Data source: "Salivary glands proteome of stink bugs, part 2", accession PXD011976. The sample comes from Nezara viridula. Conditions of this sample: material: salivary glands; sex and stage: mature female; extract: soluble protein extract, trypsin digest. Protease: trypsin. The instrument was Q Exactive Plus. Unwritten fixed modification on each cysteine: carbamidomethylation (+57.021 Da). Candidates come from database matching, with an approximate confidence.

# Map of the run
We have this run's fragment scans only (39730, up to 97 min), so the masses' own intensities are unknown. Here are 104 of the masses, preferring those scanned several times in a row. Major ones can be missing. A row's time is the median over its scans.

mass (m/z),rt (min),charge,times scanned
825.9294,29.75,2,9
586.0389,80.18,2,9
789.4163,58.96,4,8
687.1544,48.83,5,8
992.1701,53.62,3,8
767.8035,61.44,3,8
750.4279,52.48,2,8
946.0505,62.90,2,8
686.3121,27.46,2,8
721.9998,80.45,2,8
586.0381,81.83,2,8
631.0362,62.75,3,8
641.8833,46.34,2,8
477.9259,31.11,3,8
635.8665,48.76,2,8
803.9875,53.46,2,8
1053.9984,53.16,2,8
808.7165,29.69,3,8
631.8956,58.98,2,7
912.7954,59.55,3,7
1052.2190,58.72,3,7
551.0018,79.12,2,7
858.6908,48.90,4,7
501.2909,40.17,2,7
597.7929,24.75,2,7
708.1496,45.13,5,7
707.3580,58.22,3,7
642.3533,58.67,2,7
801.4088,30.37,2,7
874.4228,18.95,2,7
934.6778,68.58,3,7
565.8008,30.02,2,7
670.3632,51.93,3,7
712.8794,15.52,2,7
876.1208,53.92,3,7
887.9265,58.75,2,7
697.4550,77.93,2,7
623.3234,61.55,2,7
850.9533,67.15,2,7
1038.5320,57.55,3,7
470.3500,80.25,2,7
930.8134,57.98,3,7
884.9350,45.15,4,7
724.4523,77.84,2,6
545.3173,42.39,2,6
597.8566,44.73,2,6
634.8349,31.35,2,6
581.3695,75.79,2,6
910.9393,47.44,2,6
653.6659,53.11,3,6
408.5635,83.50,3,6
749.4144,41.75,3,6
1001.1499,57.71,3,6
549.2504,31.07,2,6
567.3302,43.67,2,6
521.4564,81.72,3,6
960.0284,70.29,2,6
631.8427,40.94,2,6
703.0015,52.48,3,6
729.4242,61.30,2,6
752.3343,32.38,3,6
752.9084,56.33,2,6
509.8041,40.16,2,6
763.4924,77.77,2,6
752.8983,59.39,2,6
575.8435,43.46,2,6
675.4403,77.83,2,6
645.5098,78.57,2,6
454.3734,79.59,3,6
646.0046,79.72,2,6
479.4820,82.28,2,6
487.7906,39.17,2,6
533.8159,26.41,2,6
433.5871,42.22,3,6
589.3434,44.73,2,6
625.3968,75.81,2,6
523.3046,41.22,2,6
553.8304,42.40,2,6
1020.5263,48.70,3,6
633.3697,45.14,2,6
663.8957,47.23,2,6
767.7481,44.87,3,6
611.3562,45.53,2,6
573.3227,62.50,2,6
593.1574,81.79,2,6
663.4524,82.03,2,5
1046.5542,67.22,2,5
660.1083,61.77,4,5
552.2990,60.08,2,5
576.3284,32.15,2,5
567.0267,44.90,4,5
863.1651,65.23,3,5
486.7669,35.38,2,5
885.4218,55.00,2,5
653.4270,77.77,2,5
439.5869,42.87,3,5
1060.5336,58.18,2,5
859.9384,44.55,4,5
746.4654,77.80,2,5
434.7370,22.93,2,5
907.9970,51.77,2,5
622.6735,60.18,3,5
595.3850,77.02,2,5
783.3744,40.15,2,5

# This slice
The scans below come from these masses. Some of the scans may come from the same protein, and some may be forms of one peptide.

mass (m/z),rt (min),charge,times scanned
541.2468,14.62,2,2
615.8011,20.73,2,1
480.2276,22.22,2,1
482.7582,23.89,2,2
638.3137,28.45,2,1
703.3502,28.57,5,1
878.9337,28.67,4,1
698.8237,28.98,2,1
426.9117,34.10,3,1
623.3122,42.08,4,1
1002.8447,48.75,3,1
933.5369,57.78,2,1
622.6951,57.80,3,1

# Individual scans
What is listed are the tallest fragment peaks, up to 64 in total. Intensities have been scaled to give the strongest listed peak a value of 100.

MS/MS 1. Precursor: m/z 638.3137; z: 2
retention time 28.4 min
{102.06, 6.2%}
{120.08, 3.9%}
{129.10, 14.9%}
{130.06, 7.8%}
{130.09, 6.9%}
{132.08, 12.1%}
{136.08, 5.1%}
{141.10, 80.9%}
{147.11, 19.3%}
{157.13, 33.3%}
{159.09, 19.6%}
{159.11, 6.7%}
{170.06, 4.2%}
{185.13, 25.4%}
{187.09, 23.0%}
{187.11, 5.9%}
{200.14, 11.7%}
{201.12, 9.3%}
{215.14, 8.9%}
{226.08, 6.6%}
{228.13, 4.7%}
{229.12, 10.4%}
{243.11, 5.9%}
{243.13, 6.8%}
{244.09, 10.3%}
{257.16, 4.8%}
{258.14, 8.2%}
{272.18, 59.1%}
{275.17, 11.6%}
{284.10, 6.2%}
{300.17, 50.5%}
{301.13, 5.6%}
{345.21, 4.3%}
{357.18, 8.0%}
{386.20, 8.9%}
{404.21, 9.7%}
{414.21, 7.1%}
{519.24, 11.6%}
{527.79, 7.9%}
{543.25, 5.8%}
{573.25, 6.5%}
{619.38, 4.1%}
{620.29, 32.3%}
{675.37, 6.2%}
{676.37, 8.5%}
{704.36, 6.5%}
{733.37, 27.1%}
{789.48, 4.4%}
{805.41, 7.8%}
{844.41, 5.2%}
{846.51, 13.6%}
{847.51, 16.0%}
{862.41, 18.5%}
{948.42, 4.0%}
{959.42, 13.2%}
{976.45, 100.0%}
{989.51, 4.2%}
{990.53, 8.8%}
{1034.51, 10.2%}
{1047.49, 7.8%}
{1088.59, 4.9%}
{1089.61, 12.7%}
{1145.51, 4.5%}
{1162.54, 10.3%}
What it could be:
1. LWNELTDEQK [99%]
Ions assigned:
102.06: Imm-E
129.10: y1-H2O
130.09: y1-NH3
147.11: y1
159.09: Imm-W
215.14: int. LT
226.08: int. NE-H2O
243.13: int. EL
244.09: int. NE
257.16: y2-H2O
258.14: y2-NH3
272.18: a2
275.17: y2
300.17: b2
301.13: int. WN
357.18: int. NEL
386.20: y3-H2O
404.21: y3
414.21: b3
519.24: y4
543.25: b4
573.25: y9-NH3^2
620.29: y5
733.37: y6
844.41: y7-H2O
862.41: y7
976.45: y8
1145.51: y9-NH3
1162.54: y9

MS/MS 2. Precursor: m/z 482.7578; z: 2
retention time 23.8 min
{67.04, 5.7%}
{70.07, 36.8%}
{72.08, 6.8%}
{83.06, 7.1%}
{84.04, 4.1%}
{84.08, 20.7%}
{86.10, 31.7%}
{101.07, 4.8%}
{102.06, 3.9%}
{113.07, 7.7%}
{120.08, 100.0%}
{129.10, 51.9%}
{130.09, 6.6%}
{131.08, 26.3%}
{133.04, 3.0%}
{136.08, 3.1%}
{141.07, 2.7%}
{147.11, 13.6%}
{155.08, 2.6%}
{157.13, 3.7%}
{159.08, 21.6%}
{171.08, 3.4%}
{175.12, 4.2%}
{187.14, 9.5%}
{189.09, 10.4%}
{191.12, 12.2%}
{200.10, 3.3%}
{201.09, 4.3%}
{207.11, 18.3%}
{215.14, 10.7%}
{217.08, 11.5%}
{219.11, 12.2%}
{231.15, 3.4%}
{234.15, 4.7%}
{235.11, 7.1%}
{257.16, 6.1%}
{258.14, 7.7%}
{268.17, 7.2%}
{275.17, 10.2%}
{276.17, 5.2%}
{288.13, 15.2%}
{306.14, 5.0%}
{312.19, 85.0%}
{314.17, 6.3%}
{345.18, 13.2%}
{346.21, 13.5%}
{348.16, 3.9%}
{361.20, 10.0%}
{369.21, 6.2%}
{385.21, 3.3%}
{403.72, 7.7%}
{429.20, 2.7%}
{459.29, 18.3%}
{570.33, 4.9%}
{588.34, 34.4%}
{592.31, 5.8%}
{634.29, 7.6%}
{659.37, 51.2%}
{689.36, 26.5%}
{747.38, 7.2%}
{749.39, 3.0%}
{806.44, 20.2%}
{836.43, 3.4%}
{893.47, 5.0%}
What it could be:
1. ASFAELAQK [99%]
Ions assigned:
84.04: Imm-E-H2O
84.08: Imm-K-NH3
86.10: Imm-L/I
101.07: Imm-Q
102.06: Imm-E
120.08: Imm-F
129.10: y1-H2O
130.09: y1-NH3
131.08: a2
141.07: b2-H2O
147.11: y1
159.08: b2
191.12: int. FA-CO
200.10: int. AQ
201.09: int. AE
207.11: int. SF-CO
219.11: int. FA
235.11: int. SF
257.16: y2-H2O
258.14: y2-NH3
275.17: y2
288.13: b3-H2O
306.14: b3
314.17: int. AEL
346.21: y3
348.16: int. FAE
385.21: int. AELA
403.72: y7^2
459.29: y4
570.33: y5-H2O
588.34: y5
659.37: y6
806.44: y7
893.47: y8

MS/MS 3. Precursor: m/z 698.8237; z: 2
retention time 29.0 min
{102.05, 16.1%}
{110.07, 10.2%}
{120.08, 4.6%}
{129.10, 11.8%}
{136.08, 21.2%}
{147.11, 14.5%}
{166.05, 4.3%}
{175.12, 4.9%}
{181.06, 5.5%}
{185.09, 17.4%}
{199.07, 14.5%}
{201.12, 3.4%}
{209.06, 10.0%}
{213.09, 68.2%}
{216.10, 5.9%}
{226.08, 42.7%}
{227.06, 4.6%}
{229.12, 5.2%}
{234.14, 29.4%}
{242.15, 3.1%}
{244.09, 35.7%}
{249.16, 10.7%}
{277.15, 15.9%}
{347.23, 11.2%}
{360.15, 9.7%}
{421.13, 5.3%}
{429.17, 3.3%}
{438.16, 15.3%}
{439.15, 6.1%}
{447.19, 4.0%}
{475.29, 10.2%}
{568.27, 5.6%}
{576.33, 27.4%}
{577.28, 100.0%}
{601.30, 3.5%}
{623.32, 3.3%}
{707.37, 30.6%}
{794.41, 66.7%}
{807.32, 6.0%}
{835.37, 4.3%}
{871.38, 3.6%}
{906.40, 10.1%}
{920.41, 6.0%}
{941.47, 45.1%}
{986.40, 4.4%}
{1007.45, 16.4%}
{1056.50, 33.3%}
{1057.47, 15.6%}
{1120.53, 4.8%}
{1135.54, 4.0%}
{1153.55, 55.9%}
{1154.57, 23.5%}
What it could be:
1. ENPDFSMTQISK [99%]
Ions assigned:
102.05: a1
120.08: Imm-F
129.10: y1-H2O
147.11: y1
185.09: int. PD-CO
201.12: int. IS
213.09: int. PD
216.10: a2
226.08: b2-H2O
227.06: b2-NH3
234.14: y2
242.15: int. QI
244.09: b2
347.23: y3
360.15: int. PDF
438.16: b4-H2O
439.15: b4-NH3
447.19: int. PDFS
475.29: y4
568.27: y10-H2O^2
576.33: y5
577.28: y10^2
707.37: y6
794.41: y7
941.47: y8
1056.50: y9
1135.54: y10-H2O
1153.55: y10

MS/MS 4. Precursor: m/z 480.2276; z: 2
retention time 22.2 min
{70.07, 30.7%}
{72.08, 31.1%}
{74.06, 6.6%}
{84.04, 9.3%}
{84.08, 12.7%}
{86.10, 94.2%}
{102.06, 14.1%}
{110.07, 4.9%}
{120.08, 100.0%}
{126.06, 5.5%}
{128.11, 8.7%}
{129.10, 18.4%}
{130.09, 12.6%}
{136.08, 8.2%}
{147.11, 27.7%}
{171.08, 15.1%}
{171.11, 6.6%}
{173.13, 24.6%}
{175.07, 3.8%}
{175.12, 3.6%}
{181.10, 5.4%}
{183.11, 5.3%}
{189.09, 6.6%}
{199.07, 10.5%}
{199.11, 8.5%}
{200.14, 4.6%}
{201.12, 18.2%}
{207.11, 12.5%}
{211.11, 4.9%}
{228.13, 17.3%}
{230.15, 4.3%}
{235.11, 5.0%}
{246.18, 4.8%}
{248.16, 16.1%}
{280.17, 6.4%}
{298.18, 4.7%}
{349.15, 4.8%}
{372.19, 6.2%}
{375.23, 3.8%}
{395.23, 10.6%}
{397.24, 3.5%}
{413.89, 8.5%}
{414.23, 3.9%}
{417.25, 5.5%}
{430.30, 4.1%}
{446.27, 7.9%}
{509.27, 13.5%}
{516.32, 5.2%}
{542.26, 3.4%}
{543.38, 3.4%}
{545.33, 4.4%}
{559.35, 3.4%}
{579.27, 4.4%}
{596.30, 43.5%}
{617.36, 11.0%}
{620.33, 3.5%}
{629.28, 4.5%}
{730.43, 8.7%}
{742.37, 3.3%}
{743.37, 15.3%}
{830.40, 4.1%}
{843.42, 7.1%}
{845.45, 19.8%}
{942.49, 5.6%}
What it could be:
1. ESFSNFTK [99%]
Ions assigned:
74.06: Imm-T
84.04: Imm-E-H2O
84.08: Imm-K-NH3
102.06: a1
120.08: Imm-F
129.10: y1-H2O
130.09: y1-NH3
147.11: y1
189.09: a2
199.07: b2-H2O
230.15: y2-H2O
248.16: y2
349.15: int. FSN
372.19: y6^2
395.23: y3
509.27: y4
579.27: y5-NH3
596.30: y5
743.37: y6
830.40: y7
Another precursor seems to contribute: VTPTVVTLSHEEK (3+), giving b2 201.12, b3 298.18, y4 542.26, y6 742.37, y7 843.42, y8 942.49

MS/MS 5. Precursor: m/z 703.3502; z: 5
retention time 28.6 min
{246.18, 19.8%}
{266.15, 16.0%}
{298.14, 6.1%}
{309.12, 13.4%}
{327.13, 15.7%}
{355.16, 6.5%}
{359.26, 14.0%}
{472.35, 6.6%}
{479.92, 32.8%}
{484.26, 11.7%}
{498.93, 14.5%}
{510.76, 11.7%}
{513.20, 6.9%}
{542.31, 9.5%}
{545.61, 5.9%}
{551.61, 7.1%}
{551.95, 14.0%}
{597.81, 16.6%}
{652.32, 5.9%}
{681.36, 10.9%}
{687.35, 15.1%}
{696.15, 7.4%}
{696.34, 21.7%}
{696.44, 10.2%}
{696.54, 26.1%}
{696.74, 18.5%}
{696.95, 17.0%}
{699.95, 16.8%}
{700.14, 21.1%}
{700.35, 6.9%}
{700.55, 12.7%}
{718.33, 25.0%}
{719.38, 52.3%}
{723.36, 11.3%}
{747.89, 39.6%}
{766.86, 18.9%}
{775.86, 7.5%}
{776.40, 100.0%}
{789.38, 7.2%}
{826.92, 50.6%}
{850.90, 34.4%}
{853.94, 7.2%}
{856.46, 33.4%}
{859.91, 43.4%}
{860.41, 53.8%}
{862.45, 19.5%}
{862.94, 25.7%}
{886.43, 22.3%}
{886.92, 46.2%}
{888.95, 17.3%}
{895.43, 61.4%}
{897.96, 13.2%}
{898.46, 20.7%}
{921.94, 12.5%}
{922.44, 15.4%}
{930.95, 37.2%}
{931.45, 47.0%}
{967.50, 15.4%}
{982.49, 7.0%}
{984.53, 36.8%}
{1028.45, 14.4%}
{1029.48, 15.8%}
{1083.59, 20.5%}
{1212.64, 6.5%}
What it could be:
1. ESQWERPDKPAEPPAAATGGPEQVQCSHLLVK [99%]
Ions assigned:
246.18: y2
266.15: int. PPA
298.14: int. PAE
327.13: b3-H2O
355.16: int. PEQ
359.26: y3
472.35: y4
479.92: y12^3
484.26: y8-NH3^2
498.93: y13^3
513.20: b4-H2O
542.31: y9^2
551.61: y15^3
551.95: y15^3 isotope
597.81: y10-NH3^2
687.35: y20^3
696.44: y6
699.95: parent-NH3^5
700.14: parent-NH3^5 isotope
700.35: parent-NH3^5 2nd isotope
700.55: parent-NH3^5 3rd isotope
718.33: b12-H2O^2
719.38: y12^2
747.89: y13^2
766.86: b13-H2O^2
775.86: b13^2
776.40: y14^2
826.92: y15^2
850.90: b15-H2O^2
853.94: y16-NH3^2
856.46: y7
859.91: b15^2
860.41: b15^2 isotope
862.45: y16^2
862.94: y16^2 isotope
886.43: b25^3
886.92: b16-NH3^2
888.95: y17-H2O^2
895.43: b16^2
897.96: y17^2
898.46: y17^2 isotope
921.94: b17-H2O^2
922.44: b17-NH3^2
930.95: b17^2
931.45: b17^2 isotope
967.50: y8-NH3
984.53: y8
1028.45: b8
1029.48: b20-H2O^2
1083.59: y9

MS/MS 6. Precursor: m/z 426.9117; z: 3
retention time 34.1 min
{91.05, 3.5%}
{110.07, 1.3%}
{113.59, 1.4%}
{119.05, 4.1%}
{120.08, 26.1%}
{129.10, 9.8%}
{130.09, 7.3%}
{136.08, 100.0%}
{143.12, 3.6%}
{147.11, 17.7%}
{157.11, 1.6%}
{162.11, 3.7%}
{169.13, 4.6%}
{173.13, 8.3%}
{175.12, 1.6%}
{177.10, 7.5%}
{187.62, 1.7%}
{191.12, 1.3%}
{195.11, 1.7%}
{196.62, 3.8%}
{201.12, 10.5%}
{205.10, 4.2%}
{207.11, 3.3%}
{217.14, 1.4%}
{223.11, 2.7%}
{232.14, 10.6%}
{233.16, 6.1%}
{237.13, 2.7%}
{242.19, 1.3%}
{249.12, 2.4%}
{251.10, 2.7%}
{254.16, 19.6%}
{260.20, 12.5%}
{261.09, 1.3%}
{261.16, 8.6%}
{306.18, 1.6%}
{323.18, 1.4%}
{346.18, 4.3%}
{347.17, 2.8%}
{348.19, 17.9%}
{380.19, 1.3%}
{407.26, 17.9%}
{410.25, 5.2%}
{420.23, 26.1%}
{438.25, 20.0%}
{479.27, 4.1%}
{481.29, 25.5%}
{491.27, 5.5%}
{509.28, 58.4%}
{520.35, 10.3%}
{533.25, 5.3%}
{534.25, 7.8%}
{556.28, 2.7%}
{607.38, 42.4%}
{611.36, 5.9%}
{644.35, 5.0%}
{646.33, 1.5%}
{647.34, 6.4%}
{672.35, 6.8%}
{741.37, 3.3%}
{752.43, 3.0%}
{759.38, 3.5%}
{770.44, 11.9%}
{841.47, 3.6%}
What it could be:
1. RPPSAYSLFIK [99%]
Ions assigned:
120.08: Imm-F
129.10: y1-H2O
130.09: y1-NH3
136.08: Imm-Y
147.11: y1
173.13: int. SL-CO
195.11: int. PP
201.12: int. SL
223.11: int. YS-CO
233.16: int. LF-CO
237.13: b2-NH3
242.19: y2-H2O
251.10: int. YS
254.16: b2
260.20: y2
261.16: int. LF
348.19: int. SLF
380.19: b7^2
407.26: y3
410.25: a4
420.23: b4-H2O
438.25: b4
481.29: a5
491.27: b5-H2O
509.28: b5
520.35: y4
607.38: y5
644.35: a6
672.35: b6
741.37: b7-H2O
752.43: y6-H2O
759.38: b7
770.44: y6
841.47: y7

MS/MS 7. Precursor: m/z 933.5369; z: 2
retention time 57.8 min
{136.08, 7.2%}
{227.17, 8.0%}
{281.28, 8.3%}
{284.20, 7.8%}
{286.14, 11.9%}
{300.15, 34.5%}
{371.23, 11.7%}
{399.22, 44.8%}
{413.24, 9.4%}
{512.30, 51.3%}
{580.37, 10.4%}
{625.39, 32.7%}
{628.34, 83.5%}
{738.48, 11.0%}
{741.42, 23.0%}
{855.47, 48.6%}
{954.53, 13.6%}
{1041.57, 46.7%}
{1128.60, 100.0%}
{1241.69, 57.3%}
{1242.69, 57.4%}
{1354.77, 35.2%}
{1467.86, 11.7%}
What it could be:
1. LDAVLLLSSVNLPGGELR [99%]
Ions assigned:
227.17: int. LL
284.20: int. AVL
286.14: int. DAV
300.15: b3
371.23: a4
399.22: b4
512.30: b5
625.39: b6
628.34: y6
738.48: b7
741.42: y7
855.47: y8
954.53: y9
1041.57: y10
1128.60: y11
1241.69: y12
1242.69: y12 isotope
1354.77: y13
1467.86: y14

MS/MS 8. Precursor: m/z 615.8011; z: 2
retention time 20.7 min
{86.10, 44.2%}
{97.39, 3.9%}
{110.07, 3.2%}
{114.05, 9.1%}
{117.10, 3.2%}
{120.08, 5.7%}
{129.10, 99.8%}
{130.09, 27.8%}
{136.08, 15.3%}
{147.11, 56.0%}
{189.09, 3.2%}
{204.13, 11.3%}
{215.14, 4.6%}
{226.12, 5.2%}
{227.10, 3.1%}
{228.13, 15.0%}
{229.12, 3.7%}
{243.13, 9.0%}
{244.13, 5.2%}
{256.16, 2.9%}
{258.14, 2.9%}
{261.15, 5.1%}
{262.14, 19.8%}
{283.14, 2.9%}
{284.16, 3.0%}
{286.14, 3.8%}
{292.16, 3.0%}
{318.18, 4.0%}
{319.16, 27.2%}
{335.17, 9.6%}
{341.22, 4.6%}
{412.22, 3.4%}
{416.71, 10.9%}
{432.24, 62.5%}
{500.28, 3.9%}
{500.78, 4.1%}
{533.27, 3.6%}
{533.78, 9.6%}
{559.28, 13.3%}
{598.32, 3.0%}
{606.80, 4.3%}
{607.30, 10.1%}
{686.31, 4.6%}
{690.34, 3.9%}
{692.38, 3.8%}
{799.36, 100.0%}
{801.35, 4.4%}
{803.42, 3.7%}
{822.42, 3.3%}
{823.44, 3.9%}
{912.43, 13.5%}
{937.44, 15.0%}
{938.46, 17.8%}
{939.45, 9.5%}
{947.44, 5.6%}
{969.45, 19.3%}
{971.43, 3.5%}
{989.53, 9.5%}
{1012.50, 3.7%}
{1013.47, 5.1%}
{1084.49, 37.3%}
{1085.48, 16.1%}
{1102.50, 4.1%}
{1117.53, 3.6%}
What it could be:
1. (+42.01)-AGLDREDIGDK [99%]
Ions assigned:
86.10: Imm-L/I
114.05: b1
129.10: y1-H2O
130.09: y1-NH3
147.11: y1
229.12: int. LD
244.13: y2-H2O
256.16: a3
262.14: y2
284.16: b3
286.14: int. GLD
319.16: y3
416.71: y7^2
432.24: y4
559.28: y10^2
606.80: parent-H2O^2
607.30: parent-NH3^2
799.36: b7
912.43: b8
947.44: y8
969.45: b9
1084.49: b10
1117.53: y10

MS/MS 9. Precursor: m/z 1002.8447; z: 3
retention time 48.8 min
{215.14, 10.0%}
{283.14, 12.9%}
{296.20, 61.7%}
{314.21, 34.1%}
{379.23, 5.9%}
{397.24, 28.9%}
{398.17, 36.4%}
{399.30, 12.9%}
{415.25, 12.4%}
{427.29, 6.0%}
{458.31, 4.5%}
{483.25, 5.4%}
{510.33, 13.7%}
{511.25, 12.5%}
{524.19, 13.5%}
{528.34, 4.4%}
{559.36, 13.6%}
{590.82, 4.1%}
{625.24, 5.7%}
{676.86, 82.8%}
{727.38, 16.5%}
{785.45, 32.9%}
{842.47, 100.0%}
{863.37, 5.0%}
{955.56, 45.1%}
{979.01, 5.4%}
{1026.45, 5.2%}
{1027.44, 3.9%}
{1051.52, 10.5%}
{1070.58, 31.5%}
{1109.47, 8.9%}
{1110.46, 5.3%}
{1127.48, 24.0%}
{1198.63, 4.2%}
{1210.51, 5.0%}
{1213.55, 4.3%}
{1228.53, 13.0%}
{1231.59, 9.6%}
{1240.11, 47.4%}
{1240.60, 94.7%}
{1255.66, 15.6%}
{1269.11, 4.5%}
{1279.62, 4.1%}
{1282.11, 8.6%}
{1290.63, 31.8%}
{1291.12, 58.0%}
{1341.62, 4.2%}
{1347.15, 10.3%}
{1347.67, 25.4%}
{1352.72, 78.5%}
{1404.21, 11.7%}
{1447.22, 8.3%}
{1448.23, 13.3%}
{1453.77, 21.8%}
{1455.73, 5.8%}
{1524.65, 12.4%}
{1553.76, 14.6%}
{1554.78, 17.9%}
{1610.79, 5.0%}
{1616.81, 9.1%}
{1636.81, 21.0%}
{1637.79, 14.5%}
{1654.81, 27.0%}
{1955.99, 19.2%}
What it could be:
1. ISLLTPCEHPELYTPGQDIGPETGLLR [99%]
Ions assigned:
215.14: int. LT
283.14: int. PGQ
296.20: b3-H2O
314.21: b3
398.17: int. PGQD
399.30: a4
415.25: int. SLLT
427.29: b4
458.31: y4
510.33: b5-H2O
511.25: int. PGQDI
524.19: int. PCEH
528.34: b5
559.36: y5
590.82: y11-H2O^2
676.86: y13^2
727.38: y14^2
785.45: y7
842.47: y8
955.56: y9
1051.52: b9
1070.58: y10
1198.63: y11
1231.59: y22-NH3^2
1240.11: y22^2
1255.66: y12
1282.11: y23-NH3^2
1290.63: y23^2
1291.12: y23^2 isotope
1347.15: y24^2
1352.72: y13
1447.22: y26^2
1453.77: y14
1553.76: b13
1616.81: y15
1636.81: b14-H2O
1654.81: b14
1955.99: y18

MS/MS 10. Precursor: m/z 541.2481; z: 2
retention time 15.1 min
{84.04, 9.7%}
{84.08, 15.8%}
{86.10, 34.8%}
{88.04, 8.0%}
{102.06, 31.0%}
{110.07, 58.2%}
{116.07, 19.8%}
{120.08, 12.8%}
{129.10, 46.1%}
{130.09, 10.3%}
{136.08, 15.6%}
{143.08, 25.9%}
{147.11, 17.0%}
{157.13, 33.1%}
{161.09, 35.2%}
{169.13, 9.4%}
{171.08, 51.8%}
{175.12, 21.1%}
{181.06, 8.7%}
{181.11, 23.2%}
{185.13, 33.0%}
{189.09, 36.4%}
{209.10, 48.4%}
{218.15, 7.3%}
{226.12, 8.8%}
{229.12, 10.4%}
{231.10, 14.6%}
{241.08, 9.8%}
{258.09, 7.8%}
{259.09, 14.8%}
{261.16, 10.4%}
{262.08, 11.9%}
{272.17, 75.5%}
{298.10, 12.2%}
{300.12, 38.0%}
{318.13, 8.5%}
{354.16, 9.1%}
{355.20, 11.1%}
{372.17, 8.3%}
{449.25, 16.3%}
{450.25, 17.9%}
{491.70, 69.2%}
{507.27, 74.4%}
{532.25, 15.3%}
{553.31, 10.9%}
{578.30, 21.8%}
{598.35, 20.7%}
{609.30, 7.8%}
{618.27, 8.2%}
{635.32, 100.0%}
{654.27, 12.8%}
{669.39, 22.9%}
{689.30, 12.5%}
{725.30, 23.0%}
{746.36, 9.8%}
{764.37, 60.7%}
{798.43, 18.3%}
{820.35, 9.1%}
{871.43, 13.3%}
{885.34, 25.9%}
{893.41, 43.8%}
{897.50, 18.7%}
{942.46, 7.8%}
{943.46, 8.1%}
What it could be:
1. STEEGAGGFAR [99%]
Ions assigned:
84.04: Imm-E-H2O
102.06: Imm-E
120.08: Imm-F
161.09: a2
171.08: b2-H2O
175.12: y1
189.09: b2
300.12: b3-H2O
318.13: b3
450.25: y4
507.27: y5
578.30: y6
635.32: y7
746.36: y8-H2O
764.37: y8
893.41: y9

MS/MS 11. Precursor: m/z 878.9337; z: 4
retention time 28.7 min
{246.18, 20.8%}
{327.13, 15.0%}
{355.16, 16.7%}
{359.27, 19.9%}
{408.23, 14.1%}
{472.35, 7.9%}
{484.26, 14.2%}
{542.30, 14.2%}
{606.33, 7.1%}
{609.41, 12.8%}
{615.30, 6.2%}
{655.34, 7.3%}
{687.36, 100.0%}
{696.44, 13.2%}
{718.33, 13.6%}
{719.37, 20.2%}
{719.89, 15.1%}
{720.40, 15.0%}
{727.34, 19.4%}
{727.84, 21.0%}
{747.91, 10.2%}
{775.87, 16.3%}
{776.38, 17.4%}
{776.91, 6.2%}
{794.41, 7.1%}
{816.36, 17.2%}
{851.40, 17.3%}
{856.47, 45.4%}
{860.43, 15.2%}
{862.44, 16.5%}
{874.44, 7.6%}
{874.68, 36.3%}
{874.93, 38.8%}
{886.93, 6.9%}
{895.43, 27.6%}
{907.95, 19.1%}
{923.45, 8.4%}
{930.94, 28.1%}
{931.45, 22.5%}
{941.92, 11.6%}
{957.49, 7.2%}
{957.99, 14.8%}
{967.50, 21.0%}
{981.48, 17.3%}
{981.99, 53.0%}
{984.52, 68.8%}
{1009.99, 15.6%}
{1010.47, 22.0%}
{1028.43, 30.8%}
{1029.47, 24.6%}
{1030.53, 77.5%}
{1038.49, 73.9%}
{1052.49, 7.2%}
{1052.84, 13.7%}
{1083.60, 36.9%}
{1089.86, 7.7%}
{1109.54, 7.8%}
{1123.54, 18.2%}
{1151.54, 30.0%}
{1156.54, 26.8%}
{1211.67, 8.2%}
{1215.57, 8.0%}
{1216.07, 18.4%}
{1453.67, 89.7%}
Same neutral mass as scan 5, at another charge and at about the same time. Shared peaks include scan 5's y6, y7, y8, y9, y9^2, y12^2, y16^2 and y20^3.
What it could be:
1. ESQWERPDKPAEPPAAATGGPEQVQCSHLLVK [99%]
Ions assigned:
246.18: y2
327.13: b3-H2O
355.16: int. PEQ
359.27: y3
408.23: int. PPAAA
472.35: y4
484.26: y8-NH3^2
542.30: y9^2
606.33: y10^2
609.41: y5
687.36: y20^3
696.44: y6
718.33: b12-H2O^2
719.37: y12^2
727.34: b12^2
727.84: b12^2 isotope
775.87: b13^2
816.36: b6
851.40: b15-NH3^2
856.47: y7
862.44: y16^2
874.44: parent-H2O^4
874.68: parent-NH3^4
874.93: parent-NH3^4 isotope
886.93: b16-NH3^2
895.43: b16^2
930.94: b17^2
967.50: y8-NH3
981.48: b18^2
984.52: y8
1009.99: b19^2
1028.43: b8
1030.53: y20^2
1038.49: b20^2
1083.60: y9
1089.86: b30^3
1151.54: b22^2
1156.54: b9
1211.67: y10
1215.57: b23^2
1216.07: b23^2 isotope
1453.67: b12

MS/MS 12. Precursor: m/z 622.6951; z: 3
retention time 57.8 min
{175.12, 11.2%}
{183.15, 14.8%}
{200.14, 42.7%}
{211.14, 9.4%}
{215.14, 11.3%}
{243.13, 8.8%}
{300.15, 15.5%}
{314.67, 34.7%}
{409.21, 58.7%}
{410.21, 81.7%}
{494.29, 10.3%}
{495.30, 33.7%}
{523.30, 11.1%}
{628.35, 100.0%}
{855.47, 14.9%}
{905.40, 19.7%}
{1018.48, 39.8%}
The same neutral mass as scan 7, in a different charge state and at about the same time. Shared peaks include that scan's b3, y6 and y8.
What it could be:
1. LDAVLLLSSVNLPGGELR [60%]
Ions assigned:
175.12: y1
300.15: b3
314.67: y6^2
494.29: b5-H2O
628.35: y6
855.47: y8

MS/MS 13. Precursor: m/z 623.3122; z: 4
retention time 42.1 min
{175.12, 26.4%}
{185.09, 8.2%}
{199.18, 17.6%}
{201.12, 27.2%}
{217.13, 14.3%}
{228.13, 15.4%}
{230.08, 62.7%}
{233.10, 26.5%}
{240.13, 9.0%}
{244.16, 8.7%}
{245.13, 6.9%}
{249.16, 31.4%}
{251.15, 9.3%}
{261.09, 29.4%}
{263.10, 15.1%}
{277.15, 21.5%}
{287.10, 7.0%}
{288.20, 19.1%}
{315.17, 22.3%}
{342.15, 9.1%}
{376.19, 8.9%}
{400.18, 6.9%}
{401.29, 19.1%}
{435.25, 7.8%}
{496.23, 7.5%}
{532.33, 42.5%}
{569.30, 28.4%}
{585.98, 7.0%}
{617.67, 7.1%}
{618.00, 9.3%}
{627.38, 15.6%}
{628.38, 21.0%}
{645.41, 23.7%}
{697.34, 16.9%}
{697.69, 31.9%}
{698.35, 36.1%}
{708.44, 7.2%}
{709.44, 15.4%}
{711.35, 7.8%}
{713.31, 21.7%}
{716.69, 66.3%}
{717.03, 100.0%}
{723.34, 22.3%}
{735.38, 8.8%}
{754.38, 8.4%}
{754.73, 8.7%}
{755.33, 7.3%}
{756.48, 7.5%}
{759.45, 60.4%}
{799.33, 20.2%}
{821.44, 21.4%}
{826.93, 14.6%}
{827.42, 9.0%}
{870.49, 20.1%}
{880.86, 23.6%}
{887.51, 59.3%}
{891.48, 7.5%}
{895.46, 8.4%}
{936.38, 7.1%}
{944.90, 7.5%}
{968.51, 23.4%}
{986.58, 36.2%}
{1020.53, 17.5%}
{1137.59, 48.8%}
What it could be:
1. GGDLGPFGHGAMQKPFEQAAFSLK [90%]
Ions assigned:
230.08: b3
400.18: b5
496.23: int. PFGHG
569.30: y10^2
697.69: y19^3
716.69: y20^3
717.03: y20^3 isotope
754.38: y21^3
826.93: y15^2
895.46: y16^2
1137.59: y10

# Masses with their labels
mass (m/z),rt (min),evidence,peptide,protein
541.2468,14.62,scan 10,STEEGAGGFAR,Ribosomal RNA-processing protein 4 (A0A9P0HIZ9)
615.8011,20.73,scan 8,(+42.01)-AGLDREDIGDK,Ribosomal RNA-processing protein 4 (A0A9P0HIZ9)
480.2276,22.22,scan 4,ESFSNFTK,HMG box domain-containing protein (A0A9P0EH93)
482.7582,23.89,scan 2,ASFAELAQK,Peptidyl-prolyl cis-trans isomerase (A0A9P0MNH5)
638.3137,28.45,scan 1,LWNELTDEQK,HMG box domain-containing protein (A0A9P0EH93)
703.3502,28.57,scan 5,ESQWERPDKPAEPPAAATGGPEQVQCSHLLVK,Peptidyl-prolyl cis-trans isomerase (A0A9P0MNH5)
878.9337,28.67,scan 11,ESQWERPDKPAEPPAAATGGPEQVQCSHLLVK,Peptidyl-prolyl cis-trans isomerase (A0A9P0MNH5)
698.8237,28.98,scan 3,ENPDFSMTQISK,HMG box domain-containing protein (A0A9P0EH93)
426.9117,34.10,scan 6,RPPSAYSLFIK,HMG box domain-containing protein (A0A9P0EH93)
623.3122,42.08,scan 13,GGDLGPFGHGAMQKPFEQAAFSLK,Peptidyl-prolyl cis-trans isomerase (A0A9P0MNH5)
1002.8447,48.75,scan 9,ISLLTPCEHPELYTPGQDIGPETGLLR,Ribosomal RNA-processing protein 4 (A0A9P0HIZ9)
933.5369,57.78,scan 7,LDAVLLLSSVNLPGGELR,Ribosomal RNA-processing protein 4 (A0A9P0HIZ9)
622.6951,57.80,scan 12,LDAVLLLSSVNLPGGELR (uncertain),"Ribosomal RNA-processing protein 4 (A0A9P0HIZ9), if the peptide is right"

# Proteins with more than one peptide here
- Scans 1, 3, 4 and 6: 4 peptides of HMG box domain-containing protein (NEZAVI_LOCUS5501, A0A9P0EH93). These scans cover residues 19-29, 39-46, 109-120 and 125-134 of its 178 residues.
- Scans 2, 5, 11 and 13: 3 peptides of Peptidyl-prolyl cis-trans isomerase (NEZAVI_LOCUS6909, A0A9P0MNH5). These scans cover residues 38-69, 107-115 and 125-148 of its 169 residues.
- Scans 7, 8, 9 and 10: 4 peptides of Ribosomal RNA-processing protein 4 (NEZAVI_LOCUS11222, A0A9P0HIZ9). These scans cover residues 2-12, 25-51, 114-131 and 220-230 of its 302 residues. Scan 12 may belong here too.